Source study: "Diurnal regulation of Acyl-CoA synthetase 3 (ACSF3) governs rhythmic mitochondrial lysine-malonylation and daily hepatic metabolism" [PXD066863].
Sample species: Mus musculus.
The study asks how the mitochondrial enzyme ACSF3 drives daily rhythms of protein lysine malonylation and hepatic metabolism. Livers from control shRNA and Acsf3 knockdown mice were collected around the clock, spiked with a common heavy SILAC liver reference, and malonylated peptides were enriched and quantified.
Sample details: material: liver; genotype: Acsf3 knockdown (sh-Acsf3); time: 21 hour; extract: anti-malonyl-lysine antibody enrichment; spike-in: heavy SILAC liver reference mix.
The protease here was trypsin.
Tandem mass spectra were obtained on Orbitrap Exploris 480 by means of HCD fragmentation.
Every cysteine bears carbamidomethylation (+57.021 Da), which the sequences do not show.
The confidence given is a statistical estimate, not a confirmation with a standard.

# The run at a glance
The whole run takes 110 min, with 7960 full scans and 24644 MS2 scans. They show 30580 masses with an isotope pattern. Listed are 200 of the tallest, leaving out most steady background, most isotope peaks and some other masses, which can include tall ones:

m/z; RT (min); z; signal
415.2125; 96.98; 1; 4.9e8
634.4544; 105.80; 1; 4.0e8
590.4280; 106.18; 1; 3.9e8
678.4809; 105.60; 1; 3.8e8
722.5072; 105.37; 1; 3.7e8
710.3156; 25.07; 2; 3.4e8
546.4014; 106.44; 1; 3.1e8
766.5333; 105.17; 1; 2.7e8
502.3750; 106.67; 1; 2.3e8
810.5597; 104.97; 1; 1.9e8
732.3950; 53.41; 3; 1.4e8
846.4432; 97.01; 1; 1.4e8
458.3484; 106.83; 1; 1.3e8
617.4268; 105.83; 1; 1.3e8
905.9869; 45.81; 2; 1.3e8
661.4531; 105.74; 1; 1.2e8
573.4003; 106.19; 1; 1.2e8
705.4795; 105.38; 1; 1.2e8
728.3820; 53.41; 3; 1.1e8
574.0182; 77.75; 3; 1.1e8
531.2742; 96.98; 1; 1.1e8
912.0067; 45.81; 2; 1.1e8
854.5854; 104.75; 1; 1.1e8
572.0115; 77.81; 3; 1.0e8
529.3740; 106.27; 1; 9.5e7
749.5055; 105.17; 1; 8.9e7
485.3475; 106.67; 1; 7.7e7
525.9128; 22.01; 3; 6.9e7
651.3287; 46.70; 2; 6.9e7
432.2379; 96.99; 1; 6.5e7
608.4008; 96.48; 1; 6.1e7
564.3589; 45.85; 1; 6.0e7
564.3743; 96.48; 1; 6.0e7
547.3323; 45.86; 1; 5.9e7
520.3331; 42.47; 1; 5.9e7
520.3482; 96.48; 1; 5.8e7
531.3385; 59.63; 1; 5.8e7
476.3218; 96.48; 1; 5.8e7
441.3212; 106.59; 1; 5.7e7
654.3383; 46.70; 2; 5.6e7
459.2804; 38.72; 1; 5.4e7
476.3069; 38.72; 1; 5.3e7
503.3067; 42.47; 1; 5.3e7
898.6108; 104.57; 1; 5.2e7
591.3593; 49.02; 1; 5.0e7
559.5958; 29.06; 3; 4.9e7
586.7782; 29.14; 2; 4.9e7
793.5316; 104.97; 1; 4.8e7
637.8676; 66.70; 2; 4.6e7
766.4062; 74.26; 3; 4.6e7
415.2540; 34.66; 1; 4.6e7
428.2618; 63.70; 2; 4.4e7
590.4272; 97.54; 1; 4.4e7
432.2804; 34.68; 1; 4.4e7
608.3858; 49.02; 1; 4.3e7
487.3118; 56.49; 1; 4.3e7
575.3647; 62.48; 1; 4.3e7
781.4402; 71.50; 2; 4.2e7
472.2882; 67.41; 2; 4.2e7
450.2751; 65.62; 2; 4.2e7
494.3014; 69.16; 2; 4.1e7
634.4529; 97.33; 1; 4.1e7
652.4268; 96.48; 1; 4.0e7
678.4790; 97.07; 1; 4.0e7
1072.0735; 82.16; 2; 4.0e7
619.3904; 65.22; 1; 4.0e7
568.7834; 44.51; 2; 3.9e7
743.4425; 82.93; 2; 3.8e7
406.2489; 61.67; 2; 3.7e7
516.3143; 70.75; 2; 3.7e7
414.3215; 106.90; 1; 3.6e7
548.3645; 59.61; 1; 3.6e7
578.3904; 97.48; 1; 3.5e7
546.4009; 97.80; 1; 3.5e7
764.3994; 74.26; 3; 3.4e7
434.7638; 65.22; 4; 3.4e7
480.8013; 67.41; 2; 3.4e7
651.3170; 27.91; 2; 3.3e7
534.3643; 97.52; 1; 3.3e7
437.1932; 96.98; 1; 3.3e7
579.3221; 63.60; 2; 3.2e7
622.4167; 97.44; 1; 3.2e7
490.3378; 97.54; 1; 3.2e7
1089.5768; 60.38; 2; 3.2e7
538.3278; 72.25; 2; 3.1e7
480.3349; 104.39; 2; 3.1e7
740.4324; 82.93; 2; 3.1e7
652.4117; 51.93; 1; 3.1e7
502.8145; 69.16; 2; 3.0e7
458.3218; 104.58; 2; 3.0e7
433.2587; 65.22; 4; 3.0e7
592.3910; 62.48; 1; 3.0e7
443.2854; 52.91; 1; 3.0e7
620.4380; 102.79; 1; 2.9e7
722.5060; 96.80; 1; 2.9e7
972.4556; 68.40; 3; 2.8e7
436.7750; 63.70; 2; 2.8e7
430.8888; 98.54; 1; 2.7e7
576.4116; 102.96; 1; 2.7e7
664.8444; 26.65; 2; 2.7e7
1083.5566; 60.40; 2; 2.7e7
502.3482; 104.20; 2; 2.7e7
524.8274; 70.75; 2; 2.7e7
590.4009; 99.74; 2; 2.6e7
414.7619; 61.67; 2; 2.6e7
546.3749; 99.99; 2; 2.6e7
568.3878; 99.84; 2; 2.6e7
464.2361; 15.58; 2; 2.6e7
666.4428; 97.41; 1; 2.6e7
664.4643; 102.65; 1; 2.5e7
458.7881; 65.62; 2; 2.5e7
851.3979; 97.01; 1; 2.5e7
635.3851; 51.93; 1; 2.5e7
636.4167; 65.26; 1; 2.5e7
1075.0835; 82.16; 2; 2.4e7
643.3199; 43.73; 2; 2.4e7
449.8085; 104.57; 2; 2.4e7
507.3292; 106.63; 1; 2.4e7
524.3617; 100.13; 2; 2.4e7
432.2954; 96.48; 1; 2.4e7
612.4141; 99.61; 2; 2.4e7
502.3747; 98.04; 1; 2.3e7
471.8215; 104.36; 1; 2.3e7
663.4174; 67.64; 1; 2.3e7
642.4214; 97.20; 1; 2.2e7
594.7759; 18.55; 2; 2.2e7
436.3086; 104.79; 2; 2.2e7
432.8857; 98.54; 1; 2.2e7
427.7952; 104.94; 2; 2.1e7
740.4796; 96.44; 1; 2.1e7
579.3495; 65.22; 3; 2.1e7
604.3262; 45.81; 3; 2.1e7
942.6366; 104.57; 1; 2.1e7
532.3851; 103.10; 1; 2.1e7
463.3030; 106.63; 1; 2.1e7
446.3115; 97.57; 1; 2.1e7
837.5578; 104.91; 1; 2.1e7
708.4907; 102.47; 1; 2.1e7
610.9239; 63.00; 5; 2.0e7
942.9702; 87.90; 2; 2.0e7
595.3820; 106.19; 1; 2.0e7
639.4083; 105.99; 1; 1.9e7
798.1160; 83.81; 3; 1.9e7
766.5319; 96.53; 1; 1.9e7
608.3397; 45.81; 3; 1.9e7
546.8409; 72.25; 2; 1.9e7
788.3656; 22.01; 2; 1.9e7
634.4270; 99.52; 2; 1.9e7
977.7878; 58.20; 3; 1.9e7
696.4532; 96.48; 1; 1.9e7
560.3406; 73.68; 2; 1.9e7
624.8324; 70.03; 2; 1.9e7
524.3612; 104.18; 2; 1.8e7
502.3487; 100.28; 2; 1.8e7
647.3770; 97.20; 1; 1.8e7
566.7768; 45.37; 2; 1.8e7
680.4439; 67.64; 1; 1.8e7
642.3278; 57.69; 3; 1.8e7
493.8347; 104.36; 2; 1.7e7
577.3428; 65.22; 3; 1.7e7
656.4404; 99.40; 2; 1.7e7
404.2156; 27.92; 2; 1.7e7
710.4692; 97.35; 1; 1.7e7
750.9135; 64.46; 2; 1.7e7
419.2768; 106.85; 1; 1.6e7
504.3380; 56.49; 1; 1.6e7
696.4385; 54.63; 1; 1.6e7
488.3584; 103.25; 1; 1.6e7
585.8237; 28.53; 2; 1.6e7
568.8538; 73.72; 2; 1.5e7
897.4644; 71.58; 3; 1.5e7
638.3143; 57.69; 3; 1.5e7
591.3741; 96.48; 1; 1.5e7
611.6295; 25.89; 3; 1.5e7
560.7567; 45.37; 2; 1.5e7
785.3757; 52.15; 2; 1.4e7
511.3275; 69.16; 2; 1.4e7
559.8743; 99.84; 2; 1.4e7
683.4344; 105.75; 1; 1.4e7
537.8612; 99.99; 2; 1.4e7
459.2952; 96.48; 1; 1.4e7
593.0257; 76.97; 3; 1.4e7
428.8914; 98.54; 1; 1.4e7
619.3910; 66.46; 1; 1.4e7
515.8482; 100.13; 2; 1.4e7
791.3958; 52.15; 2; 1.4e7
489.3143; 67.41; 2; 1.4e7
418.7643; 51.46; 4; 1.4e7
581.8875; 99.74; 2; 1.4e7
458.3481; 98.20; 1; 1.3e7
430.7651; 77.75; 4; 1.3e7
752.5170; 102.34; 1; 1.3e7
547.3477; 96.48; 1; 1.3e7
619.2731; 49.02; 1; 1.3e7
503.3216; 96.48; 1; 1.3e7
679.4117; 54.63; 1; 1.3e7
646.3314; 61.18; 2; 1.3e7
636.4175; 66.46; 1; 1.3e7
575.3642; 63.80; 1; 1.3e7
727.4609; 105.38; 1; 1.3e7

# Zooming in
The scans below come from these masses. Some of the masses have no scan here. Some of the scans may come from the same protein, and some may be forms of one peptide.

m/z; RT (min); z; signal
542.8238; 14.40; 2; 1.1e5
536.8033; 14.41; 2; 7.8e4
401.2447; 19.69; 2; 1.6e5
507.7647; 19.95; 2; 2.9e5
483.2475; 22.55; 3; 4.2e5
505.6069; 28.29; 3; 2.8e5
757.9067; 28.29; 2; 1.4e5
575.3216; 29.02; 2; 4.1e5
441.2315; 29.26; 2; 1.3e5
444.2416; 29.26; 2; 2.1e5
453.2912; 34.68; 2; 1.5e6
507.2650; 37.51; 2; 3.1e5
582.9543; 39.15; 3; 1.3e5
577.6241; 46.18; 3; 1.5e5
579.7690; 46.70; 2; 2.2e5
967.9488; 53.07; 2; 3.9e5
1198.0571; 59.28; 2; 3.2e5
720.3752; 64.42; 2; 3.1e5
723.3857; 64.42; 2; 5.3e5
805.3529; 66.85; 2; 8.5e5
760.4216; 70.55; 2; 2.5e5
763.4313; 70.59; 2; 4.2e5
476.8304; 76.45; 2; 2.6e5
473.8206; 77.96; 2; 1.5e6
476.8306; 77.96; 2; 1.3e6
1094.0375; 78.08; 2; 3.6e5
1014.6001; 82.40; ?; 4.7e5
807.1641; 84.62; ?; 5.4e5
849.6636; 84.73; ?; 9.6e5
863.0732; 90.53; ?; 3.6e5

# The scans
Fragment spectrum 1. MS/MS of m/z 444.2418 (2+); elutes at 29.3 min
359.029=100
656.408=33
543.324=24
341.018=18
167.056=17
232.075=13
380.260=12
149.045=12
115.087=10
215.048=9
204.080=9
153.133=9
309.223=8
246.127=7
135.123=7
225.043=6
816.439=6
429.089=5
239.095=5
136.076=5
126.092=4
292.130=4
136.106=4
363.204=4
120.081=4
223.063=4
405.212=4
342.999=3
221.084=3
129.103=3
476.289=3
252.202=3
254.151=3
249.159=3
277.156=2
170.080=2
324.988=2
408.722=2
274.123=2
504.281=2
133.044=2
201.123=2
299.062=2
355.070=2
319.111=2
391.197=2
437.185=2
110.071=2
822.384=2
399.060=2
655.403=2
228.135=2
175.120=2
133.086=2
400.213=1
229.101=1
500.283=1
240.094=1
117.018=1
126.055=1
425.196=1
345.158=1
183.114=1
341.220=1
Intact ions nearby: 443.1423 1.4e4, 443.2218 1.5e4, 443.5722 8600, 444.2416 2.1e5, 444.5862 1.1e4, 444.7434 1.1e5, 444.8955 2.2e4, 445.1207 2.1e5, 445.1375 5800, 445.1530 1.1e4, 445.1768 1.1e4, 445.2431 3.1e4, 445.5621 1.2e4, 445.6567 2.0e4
Explained peaks: 153.13 [y1 +K(+6.02)], 252.20 [y2 +V], 309.22 [y3 +G], 380.26 [y4 +A], 543.32 [y5 +Y], 656.41 [y6 +L], 816.44 [y7 +C], 408.72 [y7++], 232.08 [b2 +AC], 345.16 [b3 +L], 135.12 [y1-H2O], 136.11 [y1-NH3], 400.21 [y7-NH3++], 204.08 [a2], 228.14 [internal AGV], 292.13 [internal YAG], 391.20 [internal YAGV], 405.21 [internal LYAG], 437.19 [internal CLY], 133.04 [imm C(cam)], 136.08 [imm Y]
Hits:
* ACLYAGVK(+6.02) (0.99)

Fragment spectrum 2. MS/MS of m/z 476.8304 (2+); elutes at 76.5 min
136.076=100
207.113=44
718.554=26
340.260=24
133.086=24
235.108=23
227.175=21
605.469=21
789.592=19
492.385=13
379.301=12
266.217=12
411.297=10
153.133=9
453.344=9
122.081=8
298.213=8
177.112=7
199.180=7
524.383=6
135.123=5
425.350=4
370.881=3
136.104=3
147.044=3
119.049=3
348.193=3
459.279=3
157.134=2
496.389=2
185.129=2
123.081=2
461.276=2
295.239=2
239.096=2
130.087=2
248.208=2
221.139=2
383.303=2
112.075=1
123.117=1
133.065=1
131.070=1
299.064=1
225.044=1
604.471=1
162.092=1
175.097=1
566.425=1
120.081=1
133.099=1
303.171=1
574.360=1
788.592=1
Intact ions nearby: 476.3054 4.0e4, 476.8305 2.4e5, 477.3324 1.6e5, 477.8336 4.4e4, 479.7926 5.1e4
Explained peaks: 153.13 [y1 +K(+6.02)], 266.22 [y2 +L], 379.30 [y3 +L], 492.39 [y4 +L], 605.47 [y5 +L], 718.55 [y6 +L], 789.59 [y7 +A], 235.11 [b2 +YA], 348.19 [b3 +L], 461.28 [b4 +L], 574.36 [b5 +L], 135.12 [y1-H2O], 136.10 [y1-NH3], 248.21 [y2-H2O], 207.11 [a2], 157.13 [internal AL-CO], 185.13 [internal AL], 199.18 [internal LL-CO], 227.18 [internal LL], 298.21 [internal ALL], 340.26 [internal LLL], 411.30 [internal ALLL], 453.34 [internal LLLL], 136.08 [imm Y]
Hits:
* YALLLLLK(+6.02) (0.98)

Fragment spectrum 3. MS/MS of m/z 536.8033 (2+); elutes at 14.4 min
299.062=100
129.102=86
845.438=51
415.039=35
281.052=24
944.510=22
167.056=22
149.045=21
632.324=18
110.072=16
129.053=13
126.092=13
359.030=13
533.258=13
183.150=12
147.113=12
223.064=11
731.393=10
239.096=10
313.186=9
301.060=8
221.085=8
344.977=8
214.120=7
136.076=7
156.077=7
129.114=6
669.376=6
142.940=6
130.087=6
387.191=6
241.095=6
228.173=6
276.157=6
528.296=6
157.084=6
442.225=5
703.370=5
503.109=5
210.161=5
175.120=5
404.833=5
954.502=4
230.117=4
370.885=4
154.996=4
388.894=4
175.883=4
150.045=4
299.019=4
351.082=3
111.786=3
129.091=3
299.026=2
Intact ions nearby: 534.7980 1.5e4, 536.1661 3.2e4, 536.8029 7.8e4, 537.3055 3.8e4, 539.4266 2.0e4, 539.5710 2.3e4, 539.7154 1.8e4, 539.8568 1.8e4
Explained peaks: 147.11 [y1 +K], 276.16 [y2 +E], 533.26 [y4 +EQ], 632.32 [y5 +V], 731.39 [y6 +V], 845.44 [y7 +N], 944.51 [y8 +V], 228.17 [b2 +KV], 129.10 [y1-H2O], 130.09 [y1-NH3], 387.19 [y3-NH3], 210.16 [b2-H2O], 528.30 [prec-NH3++], 313.19 [internal VNV]
Hits:
* KVNVVEQEK (0.99)

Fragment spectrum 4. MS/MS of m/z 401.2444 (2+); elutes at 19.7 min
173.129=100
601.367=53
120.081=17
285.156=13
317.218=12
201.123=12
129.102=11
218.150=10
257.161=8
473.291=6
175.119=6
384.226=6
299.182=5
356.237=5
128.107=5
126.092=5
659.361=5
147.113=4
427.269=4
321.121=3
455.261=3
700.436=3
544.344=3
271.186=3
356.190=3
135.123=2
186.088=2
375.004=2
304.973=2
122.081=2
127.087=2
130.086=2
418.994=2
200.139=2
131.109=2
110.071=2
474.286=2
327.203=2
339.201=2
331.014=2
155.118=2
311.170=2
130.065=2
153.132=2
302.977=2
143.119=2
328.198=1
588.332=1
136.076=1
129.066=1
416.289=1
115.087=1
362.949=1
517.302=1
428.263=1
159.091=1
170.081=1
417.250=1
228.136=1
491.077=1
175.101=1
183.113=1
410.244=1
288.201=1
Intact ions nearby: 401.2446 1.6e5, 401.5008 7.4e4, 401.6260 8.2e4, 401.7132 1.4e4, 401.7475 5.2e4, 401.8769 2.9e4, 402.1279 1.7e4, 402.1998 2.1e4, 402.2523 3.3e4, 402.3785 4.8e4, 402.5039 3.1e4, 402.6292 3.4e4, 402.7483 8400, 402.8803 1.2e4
Explained peaks: 153.13 [y1 +K(+6.02)], 416.29 [y3 +EK(+6.02)], 544.34 [y4 +Q], 601.37 [y5 +G], 700.44 [y6 +V], 201.12 [b2 +TV], 135.12 [y1-H2O], 183.11 [b2-H2O], 173.13 [a2], 186.09 [internal GQ], 285.16 [internal VGQ]
Hits:
* TVGQEK(+6.02)K(+6.02) (0.90)

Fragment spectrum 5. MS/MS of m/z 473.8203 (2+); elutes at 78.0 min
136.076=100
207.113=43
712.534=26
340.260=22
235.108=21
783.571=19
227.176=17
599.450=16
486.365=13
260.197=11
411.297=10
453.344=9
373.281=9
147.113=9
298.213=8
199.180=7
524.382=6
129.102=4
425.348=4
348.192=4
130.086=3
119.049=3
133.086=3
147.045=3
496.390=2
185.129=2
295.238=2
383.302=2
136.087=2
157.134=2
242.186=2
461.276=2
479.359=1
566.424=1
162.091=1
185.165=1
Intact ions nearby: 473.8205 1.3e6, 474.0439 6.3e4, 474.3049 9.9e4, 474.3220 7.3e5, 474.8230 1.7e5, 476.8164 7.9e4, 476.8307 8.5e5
Explained peaks: 147.11 [y1 +K], 260.20 [y2 +L], 373.28 [y3 +L], 486.37 [y4 +L], 599.45 [y5 +L], 712.53 [y6 +I], 783.57 [y7 +A], 235.11 [b2 +YA], 348.19 [b3 +I], 461.28 [b4 +L], 129.10 [y1-H2O], 130.09 [y1-NH3], 242.19 [y2-H2O], 207.11 [a2], 157.13 [internal AI-CO], 185.13 [internal AI], 199.18 [internal IL-CO], 227.18 [internal IL], 298.21 [internal AIL], 340.26 [internal ILL], 411.30 [internal AILL], 453.34 [internal ILLL], 136.08 [imm Y]
Hits:
* YAILLLLK (0.50)
* YALLLLLK (0.50)
The I/L forms fit the peaks equally well.

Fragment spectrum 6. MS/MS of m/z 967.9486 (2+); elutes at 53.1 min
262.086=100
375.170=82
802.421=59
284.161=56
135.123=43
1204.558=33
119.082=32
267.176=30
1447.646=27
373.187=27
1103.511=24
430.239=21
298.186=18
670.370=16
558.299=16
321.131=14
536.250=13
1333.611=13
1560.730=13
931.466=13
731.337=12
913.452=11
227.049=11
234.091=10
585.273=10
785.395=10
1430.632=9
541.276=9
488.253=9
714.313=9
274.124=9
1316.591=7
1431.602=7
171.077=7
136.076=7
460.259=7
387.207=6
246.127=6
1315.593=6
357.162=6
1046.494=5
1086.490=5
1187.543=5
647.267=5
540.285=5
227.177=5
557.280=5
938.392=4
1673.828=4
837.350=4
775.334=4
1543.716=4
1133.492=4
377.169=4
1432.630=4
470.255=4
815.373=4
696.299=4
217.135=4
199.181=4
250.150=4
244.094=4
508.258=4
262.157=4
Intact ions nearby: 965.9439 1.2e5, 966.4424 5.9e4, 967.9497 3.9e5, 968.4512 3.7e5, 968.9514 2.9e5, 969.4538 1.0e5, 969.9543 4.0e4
Explained peaks: 267.18 [y2 +K(+6.02)N], 430.24 [y3 +Y], 558.30 [y4 +Q], 802.42 [y6 +PF], 931.47 [y7 +E], 1046.49 [y8 +D], 1103.51 [y9 +G], 1204.56 [y10 +T], 1333.61 [y11 +E], 1447.65 [y12 +N], 1560.73 [y13 +L], 1673.83 [y14 +L], 262.09 [b2 +TC], 375.17 [b3 +L], 488.25 [b4 +L], 731.34 [b6 +NE], 1133.49 [b10], 250.15 [y2-NH3], 540.29 [y4-H2O], 541.28 [y4-NH3], 785.40 [y6-NH3], 913.45 [y7-H2O], 1086.49 [y9-NH3], 1187.54 [y10-NH3], 1315.59 [y11-H2O], 1430.63 [y12-NH3], 1543.72 [y13-NH3], 357.16 [b3-H2O], 585.27 [b5-NH3], 714.31 [b6-NH3], 234.09 [a2], 460.26 [a4], 199.18 [internal LL-CO], 227.18 [internal LL], 244.09 [internal NE], 246.13 [internal CL-CO], 274.12 [internal CL], 298.19 [internal YK(+6.02)], 373.19 [internal PFQ], 387.21 [internal CLL], 536.25 [internal PFQY], 670.37 [internal PFQYK(+6.02)], 136.08 [imm Y], 1316.59 [y11-H2O iso1]
Hits:
* TCLLNETGDEPFQYK(+6.02)N (0.99)

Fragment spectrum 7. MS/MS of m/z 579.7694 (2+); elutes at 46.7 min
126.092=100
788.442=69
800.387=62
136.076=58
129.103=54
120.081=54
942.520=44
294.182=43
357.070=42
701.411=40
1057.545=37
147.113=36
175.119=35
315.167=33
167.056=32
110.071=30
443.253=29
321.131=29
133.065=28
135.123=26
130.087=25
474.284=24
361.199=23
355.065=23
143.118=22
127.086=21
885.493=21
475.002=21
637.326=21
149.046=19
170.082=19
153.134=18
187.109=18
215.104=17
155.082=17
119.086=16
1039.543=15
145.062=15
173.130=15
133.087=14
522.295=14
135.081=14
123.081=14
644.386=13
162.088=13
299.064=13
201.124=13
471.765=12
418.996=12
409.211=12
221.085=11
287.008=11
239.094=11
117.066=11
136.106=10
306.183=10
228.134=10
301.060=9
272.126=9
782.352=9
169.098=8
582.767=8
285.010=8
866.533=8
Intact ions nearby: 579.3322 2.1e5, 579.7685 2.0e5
Explained peaks: 147.11 [y1 +K], 294.18 [y2 +F], 409.21 [y3 +D], 522.30 [y4 +L], 637.33 [y5 +D], 800.39 [y6 +Y], 145.06 [b2 +SG], 129.10 [y1-H2O], 130.09 [y1-NH3], 117.07 [a2], 120.08 [imm F], 136.08 [imm Y]
Hits:
* SGK(+86.00)YDLDFK (0.99)

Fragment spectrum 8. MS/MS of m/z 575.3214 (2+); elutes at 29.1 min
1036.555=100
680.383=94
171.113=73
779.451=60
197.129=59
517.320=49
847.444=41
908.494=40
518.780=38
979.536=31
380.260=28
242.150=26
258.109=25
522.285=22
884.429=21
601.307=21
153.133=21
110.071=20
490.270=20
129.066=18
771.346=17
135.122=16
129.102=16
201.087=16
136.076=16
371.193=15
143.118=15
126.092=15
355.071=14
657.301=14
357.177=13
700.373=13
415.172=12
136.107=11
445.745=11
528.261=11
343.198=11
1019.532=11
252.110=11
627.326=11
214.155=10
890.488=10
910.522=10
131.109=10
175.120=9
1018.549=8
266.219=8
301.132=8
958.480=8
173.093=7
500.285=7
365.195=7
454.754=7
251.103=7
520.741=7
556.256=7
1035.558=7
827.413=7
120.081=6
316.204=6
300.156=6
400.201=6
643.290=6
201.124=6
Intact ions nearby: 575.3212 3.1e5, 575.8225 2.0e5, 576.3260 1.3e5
Explained peaks: 153.13 [y1 +K(+6.02)], 266.22 [y2 +L], 380.26 [y3 +N], 517.32 [y4 +H], 680.38 [y5 +Y], 779.45 [y6 +V], 908.49 [y7 +E], 454.75 [y7++], 979.54 [y8 +A], 490.27 [y8++], 1036.56 [y9 +G], 518.78 [y9++], 171.11 [b2 +IG], 242.15 [b3 +A], 371.19 [b4 +E], 884.43 [b8], 135.12 [y1-H2O], 136.11 [y1-NH3], 890.49 [y7-H2O], 445.75 [y7-H2O++], 1018.55 [y9-H2O], 1019.53 [y9-NH3], 143.12 [a2], 214.16 [a3], 343.20 [a4], 129.07 [internal GA], 173.09 [internal AE-CO], 201.09 [internal AE], 252.11 [internal HN], 258.11 [internal GAE], 300.16 [internal AEV], 301.13 [internal YH], 357.18 [internal GAEV], 365.20 [internal HNL], 400.20 [internal VYH], 415.17 [internal YHN], 528.26 [internal YHNL], 110.07 [imm H], 136.08 [imm Y]
Hits:
* IGAEVYHNLK(+6.02) (0.99)

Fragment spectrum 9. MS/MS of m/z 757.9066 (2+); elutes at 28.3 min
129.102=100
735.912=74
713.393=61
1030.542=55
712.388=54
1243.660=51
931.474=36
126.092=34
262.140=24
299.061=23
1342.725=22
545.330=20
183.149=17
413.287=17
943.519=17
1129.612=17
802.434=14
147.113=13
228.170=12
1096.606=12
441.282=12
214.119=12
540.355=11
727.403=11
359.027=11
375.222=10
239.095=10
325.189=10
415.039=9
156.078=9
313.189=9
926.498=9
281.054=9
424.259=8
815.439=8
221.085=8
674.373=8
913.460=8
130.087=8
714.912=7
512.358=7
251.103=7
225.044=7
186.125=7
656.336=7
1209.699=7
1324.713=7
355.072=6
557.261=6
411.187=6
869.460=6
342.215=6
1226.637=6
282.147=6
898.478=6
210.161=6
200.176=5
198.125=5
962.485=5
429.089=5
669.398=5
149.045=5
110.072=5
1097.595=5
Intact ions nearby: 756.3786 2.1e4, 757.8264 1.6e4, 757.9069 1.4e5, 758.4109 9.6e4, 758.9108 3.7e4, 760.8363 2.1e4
Explained peaks: 147.11 [y1 +K], 262.14 [y2 +D], 375.22 [y3 +I], 228.17 [b2 +KV], 342.22 [b3 +N], 441.28 [b4 +V], 540.36 [b5 +V], 669.40 [b6 +E], 926.50 [b8 +QE], 129.10 [y1-H2O], 130.09 [y1-NH3], 210.16 [b2-H2O], 325.19 [b3-NH3], 424.26 [b4-NH3], 200.18 [a2], 413.29 [a4], 512.36 [a5]
Hits:
* KVNVVEQEK(+86.00)IDK (0.90)

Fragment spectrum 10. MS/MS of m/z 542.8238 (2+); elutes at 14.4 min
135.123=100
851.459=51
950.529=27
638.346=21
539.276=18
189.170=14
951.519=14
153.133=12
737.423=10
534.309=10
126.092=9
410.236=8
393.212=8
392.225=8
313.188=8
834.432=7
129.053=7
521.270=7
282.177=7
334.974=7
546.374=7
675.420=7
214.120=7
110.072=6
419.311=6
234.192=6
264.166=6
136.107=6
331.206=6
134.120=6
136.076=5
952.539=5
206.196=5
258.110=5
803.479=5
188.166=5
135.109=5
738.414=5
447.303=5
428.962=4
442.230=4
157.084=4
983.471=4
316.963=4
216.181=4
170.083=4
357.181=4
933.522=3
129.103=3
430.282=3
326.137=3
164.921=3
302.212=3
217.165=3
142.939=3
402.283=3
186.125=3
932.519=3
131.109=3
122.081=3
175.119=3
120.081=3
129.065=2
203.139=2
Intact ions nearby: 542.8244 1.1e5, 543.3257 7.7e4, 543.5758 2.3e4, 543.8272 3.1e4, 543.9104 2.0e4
Explained peaks: 153.13 [y1 +K(+6.02)], 282.18 [y2 +E], 410.24 [y3 +Q], 539.28 [y4 +E], 638.35 [y5 +V], 737.42 [y6 +V], 851.46 [y7 +N], 950.53 [y8 +V], 234.19 [b2 +K(+6.02)V], 447.30 [b4 +NV], 546.37 [b5 +V], 675.42 [b6 +E], 803.48 [b7 +Q], 932.52 [b8 +E], 135.12 [y1-H2O], 136.11 [y1-NH3], 264.17 [y2-H2O], 392.23 [y3-H2O], 393.21 [y3-NH3], 521.27 [y4-H2O], 834.43 [y7-NH3], 216.18 [b2-H2O], 217.17 [b2-NH3], 331.21 [b3-NH3], 430.28 [b4-NH3], 206.20 [a2], 419.31 [a4], 534.31 [prec-NH3++], 186.13 [internal VN-CO], 214.12 [internal VN], 258.11 [internal EQ], 313.19 [internal VNV], 357.18 [internal VEQ], 442.23 [internal NVVE]
Hits:
* K(+6.02)VNVVEQEK(+6.02) (0.99)

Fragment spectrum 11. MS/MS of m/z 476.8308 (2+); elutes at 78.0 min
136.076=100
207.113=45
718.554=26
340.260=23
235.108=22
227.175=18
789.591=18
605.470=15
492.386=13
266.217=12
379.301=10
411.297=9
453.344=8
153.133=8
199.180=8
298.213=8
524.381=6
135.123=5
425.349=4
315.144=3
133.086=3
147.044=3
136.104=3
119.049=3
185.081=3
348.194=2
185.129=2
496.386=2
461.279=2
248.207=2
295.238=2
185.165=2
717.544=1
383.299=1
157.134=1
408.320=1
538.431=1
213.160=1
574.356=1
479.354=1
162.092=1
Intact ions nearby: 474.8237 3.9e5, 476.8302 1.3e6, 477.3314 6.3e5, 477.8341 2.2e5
The same precursor as scan 2, but 2 min later. Shared peaks include that scan's b5, y1, y2, y3, y4, y5, y6 and y7.
Explained peaks: 153.13 [y1 +K(+6.02)], 266.22 [y2 +L], 379.30 [y3 +L], 492.39 [y4 +L], 605.47 [y5 +L], 718.55 [y6 +L], 789.59 [y7 +A], 235.11 [b2 +YA], 348.19 [b3 +L], 461.28 [b4 +L], 574.36 [b5 +L], 135.12 [y1-H2O], 248.21 [y2-H2O], 207.11 [a2], 157.13 [internal AL-CO], 185.13 [internal AL], 199.18 [internal LL-CO], 227.18 [internal LL], 298.21 [internal ALL], 340.26 [internal LLL], 411.30 [internal ALLL], 453.34 [internal LLLL], 136.08 [imm Y]
Hits:
* YALLLLLK(+6.02) (0.98)

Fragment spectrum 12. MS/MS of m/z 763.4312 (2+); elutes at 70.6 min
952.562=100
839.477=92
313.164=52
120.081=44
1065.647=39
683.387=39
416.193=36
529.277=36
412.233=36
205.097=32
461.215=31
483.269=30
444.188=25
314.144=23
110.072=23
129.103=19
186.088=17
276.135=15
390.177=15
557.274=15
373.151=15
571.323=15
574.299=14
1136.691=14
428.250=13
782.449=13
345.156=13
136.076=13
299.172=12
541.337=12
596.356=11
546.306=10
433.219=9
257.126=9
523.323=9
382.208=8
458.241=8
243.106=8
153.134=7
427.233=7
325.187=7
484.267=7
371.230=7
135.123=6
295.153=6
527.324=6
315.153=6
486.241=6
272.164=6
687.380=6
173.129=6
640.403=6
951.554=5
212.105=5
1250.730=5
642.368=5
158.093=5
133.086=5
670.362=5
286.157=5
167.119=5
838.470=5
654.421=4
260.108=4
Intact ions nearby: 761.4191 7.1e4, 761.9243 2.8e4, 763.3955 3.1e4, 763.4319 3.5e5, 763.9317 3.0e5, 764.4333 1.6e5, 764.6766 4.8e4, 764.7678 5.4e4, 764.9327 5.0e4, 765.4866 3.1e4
Explained peaks: 153.13 [y1 +K(+6.02)], 313.16 [y2 +C], 412.23 [y3 +V], 483.27 [y4 +A], 596.36 [y5 +L], 683.39 [y6 +S], 782.45 [y7 +V], 839.48 [y8 +G], 952.56 [y9 +L], 1065.65 [y10 +I], 1136.69 [y11 +A], 1250.73 [y12 +N], 205.10 [b2 +FG], 276.14 [b3 +A], 390.18 [b4 +N], 461.22 [b5 +A], 574.30 [b6 +I], 687.38 [b7 +L], 135.12 [y1-H2O], 295.15 [y2-H2O], 373.15 [b4-NH3], 444.19 [b5-NH3], 557.27 [b6-NH3], 670.36 [b7-NH3], 433.22 [a5], 546.31 [a6], 158.09 [internal AN-CO], 186.09 [internal AN], 257.13 [internal ANA], 260.11 [internal VC], 299.17 [internal NAI], 314.14 [internal GANA], 371.23 [internal VSLA], 120.08 [imm F]
Hits:
* FGANAILGVSLAVCK(+6.02) (0.99)

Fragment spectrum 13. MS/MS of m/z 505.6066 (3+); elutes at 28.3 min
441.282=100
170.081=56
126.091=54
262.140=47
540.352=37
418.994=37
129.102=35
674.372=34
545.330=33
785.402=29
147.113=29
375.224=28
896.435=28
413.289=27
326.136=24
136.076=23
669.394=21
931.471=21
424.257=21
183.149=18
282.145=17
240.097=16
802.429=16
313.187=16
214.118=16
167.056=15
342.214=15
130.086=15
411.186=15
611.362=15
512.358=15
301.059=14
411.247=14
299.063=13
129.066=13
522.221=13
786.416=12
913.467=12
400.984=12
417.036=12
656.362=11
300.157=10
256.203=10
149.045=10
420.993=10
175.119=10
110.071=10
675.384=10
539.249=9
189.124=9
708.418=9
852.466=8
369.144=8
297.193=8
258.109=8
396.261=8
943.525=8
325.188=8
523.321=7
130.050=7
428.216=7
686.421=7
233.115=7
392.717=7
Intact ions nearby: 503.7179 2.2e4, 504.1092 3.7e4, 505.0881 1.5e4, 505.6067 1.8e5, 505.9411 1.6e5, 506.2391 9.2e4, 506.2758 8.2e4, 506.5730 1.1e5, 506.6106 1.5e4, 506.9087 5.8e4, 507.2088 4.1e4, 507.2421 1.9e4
The same neutral mass as scan 9, in a different charge state and at about the same time. Shared peaks include scan 9's b3, b4, b5, b6, y1, y2 and y3.
Explained peaks: 147.11 [y1 +K], 262.14 [y2 +D], 375.22 [y3 +I], 342.21 [b3 +KVN], 441.28 [b4 +V], 540.35 [b5 +V], 669.39 [b6 +E], 129.10 [y1-H2O], 130.09 [y1-NH3], 325.19 [b3-NH3], 424.26 [b4-NH3], 523.32 [b5-NH3], 413.29 [a4], 512.36 [a5], 313.19 [internal VNV]
Hits:
* KVNVVEQEK(+86.00)IDK (0.99)

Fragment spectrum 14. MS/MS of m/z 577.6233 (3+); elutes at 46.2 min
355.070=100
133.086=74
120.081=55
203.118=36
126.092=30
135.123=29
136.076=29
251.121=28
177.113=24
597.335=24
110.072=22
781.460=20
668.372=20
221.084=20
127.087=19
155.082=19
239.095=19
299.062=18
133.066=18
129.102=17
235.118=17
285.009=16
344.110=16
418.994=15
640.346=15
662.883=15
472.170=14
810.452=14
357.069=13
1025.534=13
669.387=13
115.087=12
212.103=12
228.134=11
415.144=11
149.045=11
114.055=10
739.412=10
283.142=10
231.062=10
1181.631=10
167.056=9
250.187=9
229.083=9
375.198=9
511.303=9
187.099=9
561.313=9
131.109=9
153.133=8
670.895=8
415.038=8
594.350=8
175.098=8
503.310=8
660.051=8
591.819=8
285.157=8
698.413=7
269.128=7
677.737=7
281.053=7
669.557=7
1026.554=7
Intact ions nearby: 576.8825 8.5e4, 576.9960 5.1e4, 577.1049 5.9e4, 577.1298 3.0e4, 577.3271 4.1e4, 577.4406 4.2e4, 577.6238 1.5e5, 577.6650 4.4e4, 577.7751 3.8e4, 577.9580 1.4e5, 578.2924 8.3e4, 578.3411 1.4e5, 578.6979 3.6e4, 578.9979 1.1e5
Explained peaks: 511.30 [y4], 640.35 [y5 +E], 739.41 [y6 +V], 810.45 [y7 +A], 1025.53 [y9 +SQ], 1181.63 [y11 +GV], 129.10 [y1-H2O], 251.12 [a2], 110.07 [imm H], 120.08 [imm F]
Hits:
* FMGK(+86.00)GVSQAVEHINK (0.90)

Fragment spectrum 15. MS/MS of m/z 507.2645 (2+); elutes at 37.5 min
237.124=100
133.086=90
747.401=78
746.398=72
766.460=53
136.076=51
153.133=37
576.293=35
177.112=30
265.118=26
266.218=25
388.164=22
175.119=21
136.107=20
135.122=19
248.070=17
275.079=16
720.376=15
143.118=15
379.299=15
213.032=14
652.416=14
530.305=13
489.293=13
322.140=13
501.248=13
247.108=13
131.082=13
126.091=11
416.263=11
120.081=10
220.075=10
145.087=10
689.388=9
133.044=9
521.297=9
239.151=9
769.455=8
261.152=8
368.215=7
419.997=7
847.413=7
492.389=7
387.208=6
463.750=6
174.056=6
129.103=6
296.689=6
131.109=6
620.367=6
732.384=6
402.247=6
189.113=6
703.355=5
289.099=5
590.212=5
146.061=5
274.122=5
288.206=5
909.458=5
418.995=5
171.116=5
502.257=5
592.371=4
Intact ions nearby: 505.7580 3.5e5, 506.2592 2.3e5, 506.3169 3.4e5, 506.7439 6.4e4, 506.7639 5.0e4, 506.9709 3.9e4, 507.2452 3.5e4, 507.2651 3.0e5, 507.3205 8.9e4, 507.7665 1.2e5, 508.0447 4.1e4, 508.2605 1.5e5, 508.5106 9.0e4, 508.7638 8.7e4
Explained peaks: 153.13 [y1 +K(+6.02)], 266.22 [y2 +L], 379.30 [y3 +L], 492.39 [y4 +L], 652.42 [y5 +C], 766.46 [y6 +N], 463.75 [y7++ +C], 248.07 [b2 +SC], 135.12 [y1-H2O], 136.11 [y1-NH3], 909.46 [y7-NH3], 220.08 [a2], 133.04 [imm C(cam)]
Hits:
* SCNCLLLK(+6.02) (0.99)

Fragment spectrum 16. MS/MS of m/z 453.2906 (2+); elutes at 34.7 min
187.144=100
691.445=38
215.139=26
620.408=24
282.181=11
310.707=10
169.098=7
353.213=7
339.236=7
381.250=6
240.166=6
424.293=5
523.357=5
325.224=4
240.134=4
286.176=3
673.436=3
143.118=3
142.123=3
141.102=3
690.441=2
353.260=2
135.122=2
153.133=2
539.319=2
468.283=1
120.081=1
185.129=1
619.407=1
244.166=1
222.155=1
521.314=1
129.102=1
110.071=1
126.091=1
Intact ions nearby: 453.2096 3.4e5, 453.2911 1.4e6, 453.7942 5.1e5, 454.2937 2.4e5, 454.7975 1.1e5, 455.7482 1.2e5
Explained peaks: 153.13 [y1 +K(+6.02)], 240.17 [y2 +S], 339.24 [y3 +V], 523.36 [y5 +AL], 620.41 [y6 +P], 310.71 [y6++], 691.45 [y7 +A], 215.14 [b2 +TI], 286.18 [b3 +A], 135.12 [y1-H2O], 222.16 [y2-H2O], 673.44 [y7-H2O], 187.14 [a2], 141.10 [internal AP-CO], 169.10 [internal AP], 185.13 [internal IA], 240.13 [internal APA], 282.18 [internal IAP], 381.25 [internal PALV], 468.28 [internal PALVS]
Hits:
* TIAPALVSK(+6.02) (0.99)

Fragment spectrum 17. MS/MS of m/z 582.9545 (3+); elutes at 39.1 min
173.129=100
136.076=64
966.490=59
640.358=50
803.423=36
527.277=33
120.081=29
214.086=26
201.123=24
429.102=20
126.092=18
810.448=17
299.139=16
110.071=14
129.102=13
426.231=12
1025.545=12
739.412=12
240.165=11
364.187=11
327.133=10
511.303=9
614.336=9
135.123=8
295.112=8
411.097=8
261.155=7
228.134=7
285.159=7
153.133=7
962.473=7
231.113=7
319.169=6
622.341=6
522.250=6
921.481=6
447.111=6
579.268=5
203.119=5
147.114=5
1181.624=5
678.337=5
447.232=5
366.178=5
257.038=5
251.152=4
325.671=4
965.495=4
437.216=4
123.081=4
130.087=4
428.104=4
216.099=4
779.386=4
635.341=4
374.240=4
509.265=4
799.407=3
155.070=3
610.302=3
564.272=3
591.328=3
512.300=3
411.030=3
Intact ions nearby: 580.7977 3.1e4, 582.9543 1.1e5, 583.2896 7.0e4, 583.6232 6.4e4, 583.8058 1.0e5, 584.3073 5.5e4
Relative to scan 14, this peptide measures about 15.99 Da heavier. Shared peaks include scan 14's y4, y6, y7, y9 and y11.
Explained peaks: 147.11 [y1 +K], 261.16 [y2 +N], 374.24 [y3 +I], 511.30 [y4 +H], 739.41 [y6 +VE], 810.45 [y7 +A], 1025.55 [y9 +SQ], 1181.62 [y11 +GV], 591.33 [y11++], 295.11 [b2 +FM(+15.99)], 129.10 [y1-H2O], 130.09 [y1-NH3], 622.34 [y5-H2O], 921.48 [y8-NH3], 231.11 [b2-CH4SO], 110.07 [imm H], 120.08 [imm F]
Hits:
* FM(+15.99)GK(+86.00)GVSQAVEHINK (0.99)

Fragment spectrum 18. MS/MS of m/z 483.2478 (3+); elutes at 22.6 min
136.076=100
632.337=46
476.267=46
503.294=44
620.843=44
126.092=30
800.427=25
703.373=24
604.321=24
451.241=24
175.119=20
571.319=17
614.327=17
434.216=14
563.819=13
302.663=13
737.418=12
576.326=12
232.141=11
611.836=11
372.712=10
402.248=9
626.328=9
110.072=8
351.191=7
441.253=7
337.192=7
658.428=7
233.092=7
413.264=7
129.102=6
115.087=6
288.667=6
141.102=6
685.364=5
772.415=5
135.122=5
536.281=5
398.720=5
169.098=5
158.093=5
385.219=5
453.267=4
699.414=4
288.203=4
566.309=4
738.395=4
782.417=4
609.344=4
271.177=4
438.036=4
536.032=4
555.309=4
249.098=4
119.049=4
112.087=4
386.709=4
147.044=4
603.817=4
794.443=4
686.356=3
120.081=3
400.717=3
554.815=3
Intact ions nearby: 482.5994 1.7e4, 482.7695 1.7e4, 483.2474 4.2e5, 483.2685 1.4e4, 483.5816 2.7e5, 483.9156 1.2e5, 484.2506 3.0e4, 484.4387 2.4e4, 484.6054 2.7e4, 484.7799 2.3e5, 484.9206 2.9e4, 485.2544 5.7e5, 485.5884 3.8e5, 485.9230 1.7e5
Explained peaks: 175.12 [y1 +R], 288.20 [y2 +L], 402.25 [y3 +N], 503.29 [y4 +T], 632.34 [y5 +E], 703.37 [y6 +A], 800.43 [y7 +P], 400.72 [y7++], 434.22 [b3 +YNR], 158.09 [y1-NH3], 271.18 [y2-NH3], 385.22 [y3-NH3], 614.33 [y5-H2O], 685.36 [y6-H2O], 782.42 [y7-H2O], 141.10 [internal PA-CO], 169.10 [internal PA], 112.09 [imm R-NH3], 136.08 [imm Y]
Hits:
* YNRK(+86.00)PAETNLR (0.99)

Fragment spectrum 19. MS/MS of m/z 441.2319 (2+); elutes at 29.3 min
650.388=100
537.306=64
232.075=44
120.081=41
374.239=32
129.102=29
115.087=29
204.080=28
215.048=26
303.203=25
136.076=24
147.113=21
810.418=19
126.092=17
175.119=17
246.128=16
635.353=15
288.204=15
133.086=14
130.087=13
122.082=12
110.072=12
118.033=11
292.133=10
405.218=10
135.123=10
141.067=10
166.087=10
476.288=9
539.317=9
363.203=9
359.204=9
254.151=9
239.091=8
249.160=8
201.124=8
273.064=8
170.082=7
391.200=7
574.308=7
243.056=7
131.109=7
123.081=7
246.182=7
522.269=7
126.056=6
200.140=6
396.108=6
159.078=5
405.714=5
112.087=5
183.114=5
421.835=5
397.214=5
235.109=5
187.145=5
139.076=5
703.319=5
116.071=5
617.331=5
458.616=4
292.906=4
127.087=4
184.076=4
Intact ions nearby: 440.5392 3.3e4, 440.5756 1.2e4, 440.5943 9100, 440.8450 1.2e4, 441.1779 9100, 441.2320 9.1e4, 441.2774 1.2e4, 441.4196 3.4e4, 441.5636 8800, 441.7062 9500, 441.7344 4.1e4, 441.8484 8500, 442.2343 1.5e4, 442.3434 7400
Against scan 1, the neutral mass is about 6.02 Da lighter. Shared peaks include that scan's b2. Moved by the same mass: that scan's y1 to 147.11, y2 to 246.18, y3 to 303.20, y4 to 374.24, y5 to 537.31.
Explained peaks: 147.11 [y1 +K], 246.18 [y2 +V], 303.20 [y3 +G], 374.24 [y4 +A], 537.31 [y5 +Y], 650.39 [y6 +L], 810.42 [y7 +C], 405.71 [y7++], 232.08 [b2 +AC], 129.10 [y1-H2O], 130.09 [y1-NH3], 204.08 [a2], 235.11 [internal YA], 391.20 [internal YAGV], 136.08 [imm Y]
Hits:
* ACLYAGVK (0.99)

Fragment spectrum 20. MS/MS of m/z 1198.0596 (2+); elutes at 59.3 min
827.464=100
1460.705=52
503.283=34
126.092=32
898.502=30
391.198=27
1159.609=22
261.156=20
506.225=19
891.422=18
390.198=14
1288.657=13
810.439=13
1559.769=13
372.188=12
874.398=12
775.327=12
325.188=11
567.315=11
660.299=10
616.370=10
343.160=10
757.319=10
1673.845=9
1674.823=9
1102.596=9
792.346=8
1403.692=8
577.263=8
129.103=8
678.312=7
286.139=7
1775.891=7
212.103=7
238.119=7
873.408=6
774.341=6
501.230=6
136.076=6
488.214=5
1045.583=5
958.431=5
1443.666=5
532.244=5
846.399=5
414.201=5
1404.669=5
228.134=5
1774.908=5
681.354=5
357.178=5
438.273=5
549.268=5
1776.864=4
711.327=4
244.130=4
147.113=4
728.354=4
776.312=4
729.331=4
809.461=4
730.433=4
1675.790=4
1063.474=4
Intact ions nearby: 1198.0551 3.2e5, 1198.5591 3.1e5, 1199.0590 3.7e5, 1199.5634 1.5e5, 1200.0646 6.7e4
Explained peaks: 147.11 [y1 +K], 261.16 [y2 +N], 390.20 [y3 +E], 503.28 [y4 +L], 616.37 [y5 +I], 827.46 [y7 +PN], 898.50 [y8 +A], 1045.58 [y9 +F], 1102.60 [y10 +G], 1159.61 [y11 +G], 1288.66 [y12 +E], 1403.69 [y13 +D], 1460.71 [y14 +G], 1559.77 [y15 +V], 1673.85 [y16 +N], 129.10 [y1-H2O], 244.13 [y2-NH3], 372.19 [y3-H2O], 809.46 [y7-H2O], 810.44 [y7-NH3], 1443.67 [y14-NH3], 776.31 [b15-NH3++], 212.10 [internal PN], 228.13 [internal NI], 325.19 [internal PNI], 357.18 [internal LEN], 438.27 [internal PNIL], 567.32 [internal PNILE], 681.35 [internal PNILEN], 136.08 [imm Y]
Hits:
* YGK(+86.00)DATNVGDEGGFAPNILENK (0.98)

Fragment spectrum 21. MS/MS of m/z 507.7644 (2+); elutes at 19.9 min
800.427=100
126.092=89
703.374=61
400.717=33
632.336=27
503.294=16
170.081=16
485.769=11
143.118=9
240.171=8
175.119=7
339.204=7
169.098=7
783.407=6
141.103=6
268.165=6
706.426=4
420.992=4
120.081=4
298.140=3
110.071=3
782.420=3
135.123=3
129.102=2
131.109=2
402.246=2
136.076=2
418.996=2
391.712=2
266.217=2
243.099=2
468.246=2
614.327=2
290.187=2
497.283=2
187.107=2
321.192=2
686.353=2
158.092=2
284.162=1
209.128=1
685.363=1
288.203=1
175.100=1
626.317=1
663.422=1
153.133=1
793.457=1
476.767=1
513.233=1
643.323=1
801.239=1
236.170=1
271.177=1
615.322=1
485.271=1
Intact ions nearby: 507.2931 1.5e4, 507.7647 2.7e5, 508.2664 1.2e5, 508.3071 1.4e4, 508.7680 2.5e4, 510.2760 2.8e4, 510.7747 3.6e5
Relative to scan 18, this peptide measures about 433.21 Da lighter. Shared peaks include that scan's y1, y2, y3, y4, y5, y6, y7 and y7++.
Explained peaks: 175.12 [y1 +R], 288.20 [y2 +L], 402.25 [y3 +N], 503.29 [y4 +T], 632.34 [y5 +E], 703.37 [y6 +A], 800.43 [y7 +P], 400.72 [y7++], 158.09 [y1-NH3], 271.18 [y2-NH3], 614.33 [y5-H2O], 685.36 [y6-H2O], 686.35 [y6-NH3], 782.42 [y7-H2O], 783.41 [y7-NH3], 391.71 [y7-H2O++], 298.14 [b5-H2O++], 187.11 [a1], 284.16 [a2], 141.10 [internal PA-CO], 169.10 [internal PA], 513.23 [internal PAETN], 626.32 [internal PAETNL]
Hits:
* K(+86.00)PAETNLR (0.99)

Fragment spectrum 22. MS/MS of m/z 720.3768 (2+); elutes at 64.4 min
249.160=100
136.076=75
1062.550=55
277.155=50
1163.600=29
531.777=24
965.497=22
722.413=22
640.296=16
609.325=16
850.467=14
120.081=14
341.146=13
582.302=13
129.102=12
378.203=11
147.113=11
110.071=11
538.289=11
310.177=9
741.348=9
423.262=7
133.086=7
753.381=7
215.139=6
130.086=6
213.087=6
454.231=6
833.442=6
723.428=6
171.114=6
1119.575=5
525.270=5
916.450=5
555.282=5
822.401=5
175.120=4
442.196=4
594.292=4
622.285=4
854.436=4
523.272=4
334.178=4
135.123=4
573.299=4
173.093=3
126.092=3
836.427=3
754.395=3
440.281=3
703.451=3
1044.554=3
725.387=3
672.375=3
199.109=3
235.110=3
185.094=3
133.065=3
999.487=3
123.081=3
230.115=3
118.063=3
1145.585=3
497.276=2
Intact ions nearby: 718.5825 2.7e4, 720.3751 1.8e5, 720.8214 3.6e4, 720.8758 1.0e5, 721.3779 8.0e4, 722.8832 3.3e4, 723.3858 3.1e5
Explained peaks: 147.11 [y1 +K], 310.18 [y2 +Y], 423.26 [y3 +L], 538.29 [y4 +D], 609.33 [y5 +A], 722.41 [y6 +L], 850.47 [y7 +Q], 965.50 [y8 +D], 1062.55 [y9 +P], 531.78 [y9++], 1163.60 [y10 +T], 582.30 [y10++], 277.16 [b2 +YI], 378.20 [b3 +T], 129.10 [y1-H2O], 130.09 [y1-NH3], 833.44 [y7-NH3], 1145.59 [y10-H2O], 573.30 [y10-H2O++], 999.49 [b9-H2O], 249.16 [a2], 171.11 [internal TP-CO], 185.09 [internal PD-CO], 199.11 [internal TP], 213.09 [internal PD], 215.14 [internal IT], 341.15 [internal PDQ], 442.20 [internal TPDQ], 454.23 [internal PDQL], 525.27 [internal PDQLA], 640.30 [internal PDQLAD], 136.08 [imm Y]
Hits:
* YITPDQLADLYK (0.99)

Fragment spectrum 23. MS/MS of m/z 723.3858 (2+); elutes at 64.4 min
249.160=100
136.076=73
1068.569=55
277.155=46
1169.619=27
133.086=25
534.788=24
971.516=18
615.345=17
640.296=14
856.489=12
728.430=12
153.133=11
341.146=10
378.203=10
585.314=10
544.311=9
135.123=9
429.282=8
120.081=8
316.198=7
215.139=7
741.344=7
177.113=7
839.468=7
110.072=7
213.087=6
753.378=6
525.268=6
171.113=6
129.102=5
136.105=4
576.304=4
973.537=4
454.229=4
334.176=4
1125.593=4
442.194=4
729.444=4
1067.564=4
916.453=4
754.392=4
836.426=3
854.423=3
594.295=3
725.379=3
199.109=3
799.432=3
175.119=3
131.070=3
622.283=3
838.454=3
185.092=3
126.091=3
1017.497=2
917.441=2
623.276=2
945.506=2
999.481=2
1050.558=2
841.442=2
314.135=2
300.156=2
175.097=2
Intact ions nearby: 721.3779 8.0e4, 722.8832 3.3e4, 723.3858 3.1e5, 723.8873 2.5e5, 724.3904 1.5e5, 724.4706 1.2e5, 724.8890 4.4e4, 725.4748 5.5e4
Relative to scan 22, the neutral mass is about 6.02 Da heavier. Shared peaks include that scan's b2 and b3. Shifted by that mass: scan 22's y1 to 153.13, y2 to 316.20, y3 to 429.28, y4 to 544.31, y5 to 615.35.
Explained peaks: 153.13 [y1 +K(+6.02)], 316.20 [y2 +Y], 429.28 [y3 +L], 544.31 [y4 +D], 615.35 [y5 +A], 728.43 [y6 +L], 856.49 [y7 +Q], 971.52 [y8 +D], 1068.57 [y9 +P], 534.79 [y9++], 1169.62 [y10 +T], 585.31 [y10++], 277.16 [b2 +YI], 378.20 [b3 +T], 1017.50 [b9], 135.12 [y1-H2O], 136.11 [y1-NH3], 839.47 [y7-NH3], 1050.56 [y9-H2O], 576.30 [y10-H2O++], 999.48 [b9-H2O], 249.16 [a2], 171.11 [internal TP-CO], 185.09 [internal PD-CO], 199.11 [internal TP], 213.09 [internal PD], 215.14 [internal IT], 300.16 [internal LAD], 314.14 [internal TPD], 341.15 [internal PDQ], 442.19 [internal TPDQ], 454.23 [internal PDQL], 525.27 [internal PDQLA], 640.30 [internal PDQLAD], 136.08 [imm Y]
Hits:
* YITPDQLADLYK(+6.02) (0.99)

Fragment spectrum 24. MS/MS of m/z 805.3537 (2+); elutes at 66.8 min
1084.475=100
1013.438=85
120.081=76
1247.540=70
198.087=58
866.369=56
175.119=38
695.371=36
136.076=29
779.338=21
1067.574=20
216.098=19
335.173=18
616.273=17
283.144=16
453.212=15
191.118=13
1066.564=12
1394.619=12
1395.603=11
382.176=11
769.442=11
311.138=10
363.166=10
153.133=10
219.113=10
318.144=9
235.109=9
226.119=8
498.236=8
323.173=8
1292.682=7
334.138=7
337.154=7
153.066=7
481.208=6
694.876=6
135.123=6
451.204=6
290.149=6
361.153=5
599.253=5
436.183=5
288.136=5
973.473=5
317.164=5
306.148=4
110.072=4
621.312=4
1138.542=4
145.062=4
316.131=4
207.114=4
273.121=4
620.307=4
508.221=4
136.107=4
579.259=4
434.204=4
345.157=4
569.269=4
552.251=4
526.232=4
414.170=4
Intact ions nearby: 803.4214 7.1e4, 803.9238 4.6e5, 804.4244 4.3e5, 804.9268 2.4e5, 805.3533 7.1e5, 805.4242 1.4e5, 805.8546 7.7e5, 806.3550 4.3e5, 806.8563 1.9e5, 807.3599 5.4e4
Explained peaks: 175.12 [y1 +R], 290.15 [y2 +D], 453.21 [y3 +Y], 616.27 [y4 +Y], 779.34 [y5 +Y], 866.37 [y6 +S], 1013.44 [y7 +F], 1084.48 [y8 +A], 1247.54 [y9 +Y], 1394.62 [y10 +F], 145.06 [b2 +GS], 216.10 [b3 +A], 363.17 [b4 +F], 526.23 [b5 +Y], 273.12 [y2-NH3], 436.18 [y3-NH3], 599.25 [y4-NH3], 198.09 [b3-H2O], 345.16 [b4-H2O], 508.22 [b5-H2O], 579.26 [b6-H2O], 335.17 [a4], 498.24 [a5], 191.12 [internal AF-CO], 207.11 [internal YA-CO], 219.11 [internal AF], 235.11 [internal YA], 283.14 [internal FY-CO], 288.14 [internal SAF-H2O], 306.15 [internal SAF], 311.14 [internal FY], 382.18 [internal AFY], 414.17 [internal SYY], 120.08 [imm F], 136.08 [imm Y]
Hits:
* GSAFYAFSYYYDR (0.99)

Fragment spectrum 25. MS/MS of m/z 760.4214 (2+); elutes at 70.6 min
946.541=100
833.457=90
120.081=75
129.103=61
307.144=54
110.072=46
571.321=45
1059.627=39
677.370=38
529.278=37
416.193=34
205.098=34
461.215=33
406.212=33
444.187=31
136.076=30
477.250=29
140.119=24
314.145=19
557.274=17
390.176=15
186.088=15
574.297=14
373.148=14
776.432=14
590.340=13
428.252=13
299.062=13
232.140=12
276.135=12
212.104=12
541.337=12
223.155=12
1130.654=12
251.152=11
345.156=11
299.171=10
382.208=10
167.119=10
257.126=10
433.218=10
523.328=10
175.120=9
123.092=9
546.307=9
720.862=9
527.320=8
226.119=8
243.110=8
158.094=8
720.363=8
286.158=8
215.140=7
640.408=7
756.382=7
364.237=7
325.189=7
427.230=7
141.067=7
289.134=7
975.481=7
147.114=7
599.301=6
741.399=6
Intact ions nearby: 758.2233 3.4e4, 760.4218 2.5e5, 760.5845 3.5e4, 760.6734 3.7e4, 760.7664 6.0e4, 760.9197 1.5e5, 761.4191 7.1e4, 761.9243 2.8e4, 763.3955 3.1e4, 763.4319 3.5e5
Against scan 12, the neutral mass is about 6.02 Da lighter. Recurring here: that scan's b2, b3, b4, b5 and b6. Moved by the same mass: scan 12's y1 to 147.11, y2 to 307.14, y3 to 406.21, y4 to 477.25, y5 to 590.34.
Explained peaks: 147.11 [y1 +K], 307.14 [y2 +C], 406.21 [y3 +V], 477.25 [y4 +A], 590.34 [y5 +L], 677.37 [y6 +S], 776.43 [y7 +V], 833.46 [y8 +G], 946.54 [y9 +L], 1059.63 [y10 +I], 1130.65 [y11 +A], 205.10 [b2 +FG], 276.14 [b3 +A], 390.18 [b4 +N], 461.22 [b5 +A], 574.30 [b6 +I], 129.10 [y1-H2O], 289.13 [y2-H2O], 373.15 [b4-NH3], 444.19 [b5-NH3], 557.27 [b6-NH3], 433.22 [a5], 546.31 [a6], 158.09 [internal AN-CO], 186.09 [internal AN], 243.11 [internal GAN], 257.13 [internal ANA], 299.17 [internal NAI], 314.15 [internal GANA], 120.08 [imm F]
Hits:
* FGANAILGVSLAVCK (0.99)

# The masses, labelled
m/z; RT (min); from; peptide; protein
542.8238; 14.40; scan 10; K(+6.02)VNVVEQEK(+6.02); Eno1
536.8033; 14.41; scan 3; KVNVVEQEK; Eno1
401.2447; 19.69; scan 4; TVGQEK(+6.02)K(+6.02); Glul
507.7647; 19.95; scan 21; K(+86.00)PAETNLR; Glul
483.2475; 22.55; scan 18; YNRK(+86.00)PAETNLR; Glul
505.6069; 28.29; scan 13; KVNVVEQEK(+86.00)IDK; Eno1
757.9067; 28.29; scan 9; KVNVVEQEK(+86.00)IDK; Eno1
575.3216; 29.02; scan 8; IGAEVYHNLK(+6.02); Eno1
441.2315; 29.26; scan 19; ACLYAGVK; Glul
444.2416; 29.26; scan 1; ACLYAGVK(+6.02); Glul
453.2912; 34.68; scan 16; TIAPALVSK(+6.02); Eno1
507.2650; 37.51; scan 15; SCNCLLLK(+6.02); Eno1
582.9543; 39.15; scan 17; FM(+15.99)GK(+86.00)GVSQAVEHINK; Eno1
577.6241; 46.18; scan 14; FMGK(+86.00)GVSQAVEHINK; Eno1
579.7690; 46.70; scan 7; SGK(+86.00)YDLDFK; Eno1
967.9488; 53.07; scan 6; TCLLNETGDEPFQYK(+6.02)N; Glul
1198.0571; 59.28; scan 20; YGK(+86.00)DATNVGDEGGFAPNILENK; Eno1
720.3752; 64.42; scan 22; YITPDQLADLYK; Eno1
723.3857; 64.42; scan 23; YITPDQLADLYK(+6.02); Eno1
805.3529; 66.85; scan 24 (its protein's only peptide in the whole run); GSAFYAFSYYYDR; Entpd5 (rests on one peptide)
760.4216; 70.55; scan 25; FGANAILGVSLAVCK; Eno1 (or a close relative)
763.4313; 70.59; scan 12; FGANAILGVSLAVCK(+6.02); Eno1 (or a close relative)
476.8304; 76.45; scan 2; YALLLLLK(+6.02); Cyp2c37 (or a close relative)
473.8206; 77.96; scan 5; YAILLLLK (I or L uncertain); Cyp2c37 (or a close relative)
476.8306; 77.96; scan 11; YALLLLLK(+6.02); Cyp2c37 (or a close relative)
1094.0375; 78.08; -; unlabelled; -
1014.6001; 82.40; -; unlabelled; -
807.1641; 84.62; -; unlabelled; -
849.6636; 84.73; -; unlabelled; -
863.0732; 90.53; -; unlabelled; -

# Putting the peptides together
- Scans 1, 4, 6, 18, 19 and 21: 5 peptides of Glutamine synthetase (Glul, P15105). These scans cover residues 104-114, 182-189, 328-334 and 358-373 of its 373 residues.
- Scans 2, 5 and 11: 2 peptides of Cytochrome P450 2C37 (Cyp2c37, P56654). These scans cover residues 308-315 of its 490 residues. Each could also come from a close relative.
- Scans 3, 7, 8, 9, 10, 12, 13, 14, 15, 16, 17, 20, 22, 23 and 25: 10 peptides of Alpha-enolase (Eno1, P17182). These scans cover residues 57-92, 106-120, 184-193, 200-221, 254-262, 270-281 and 336-343 of its 434 residues. 1 of the peptides could also come from a close relative.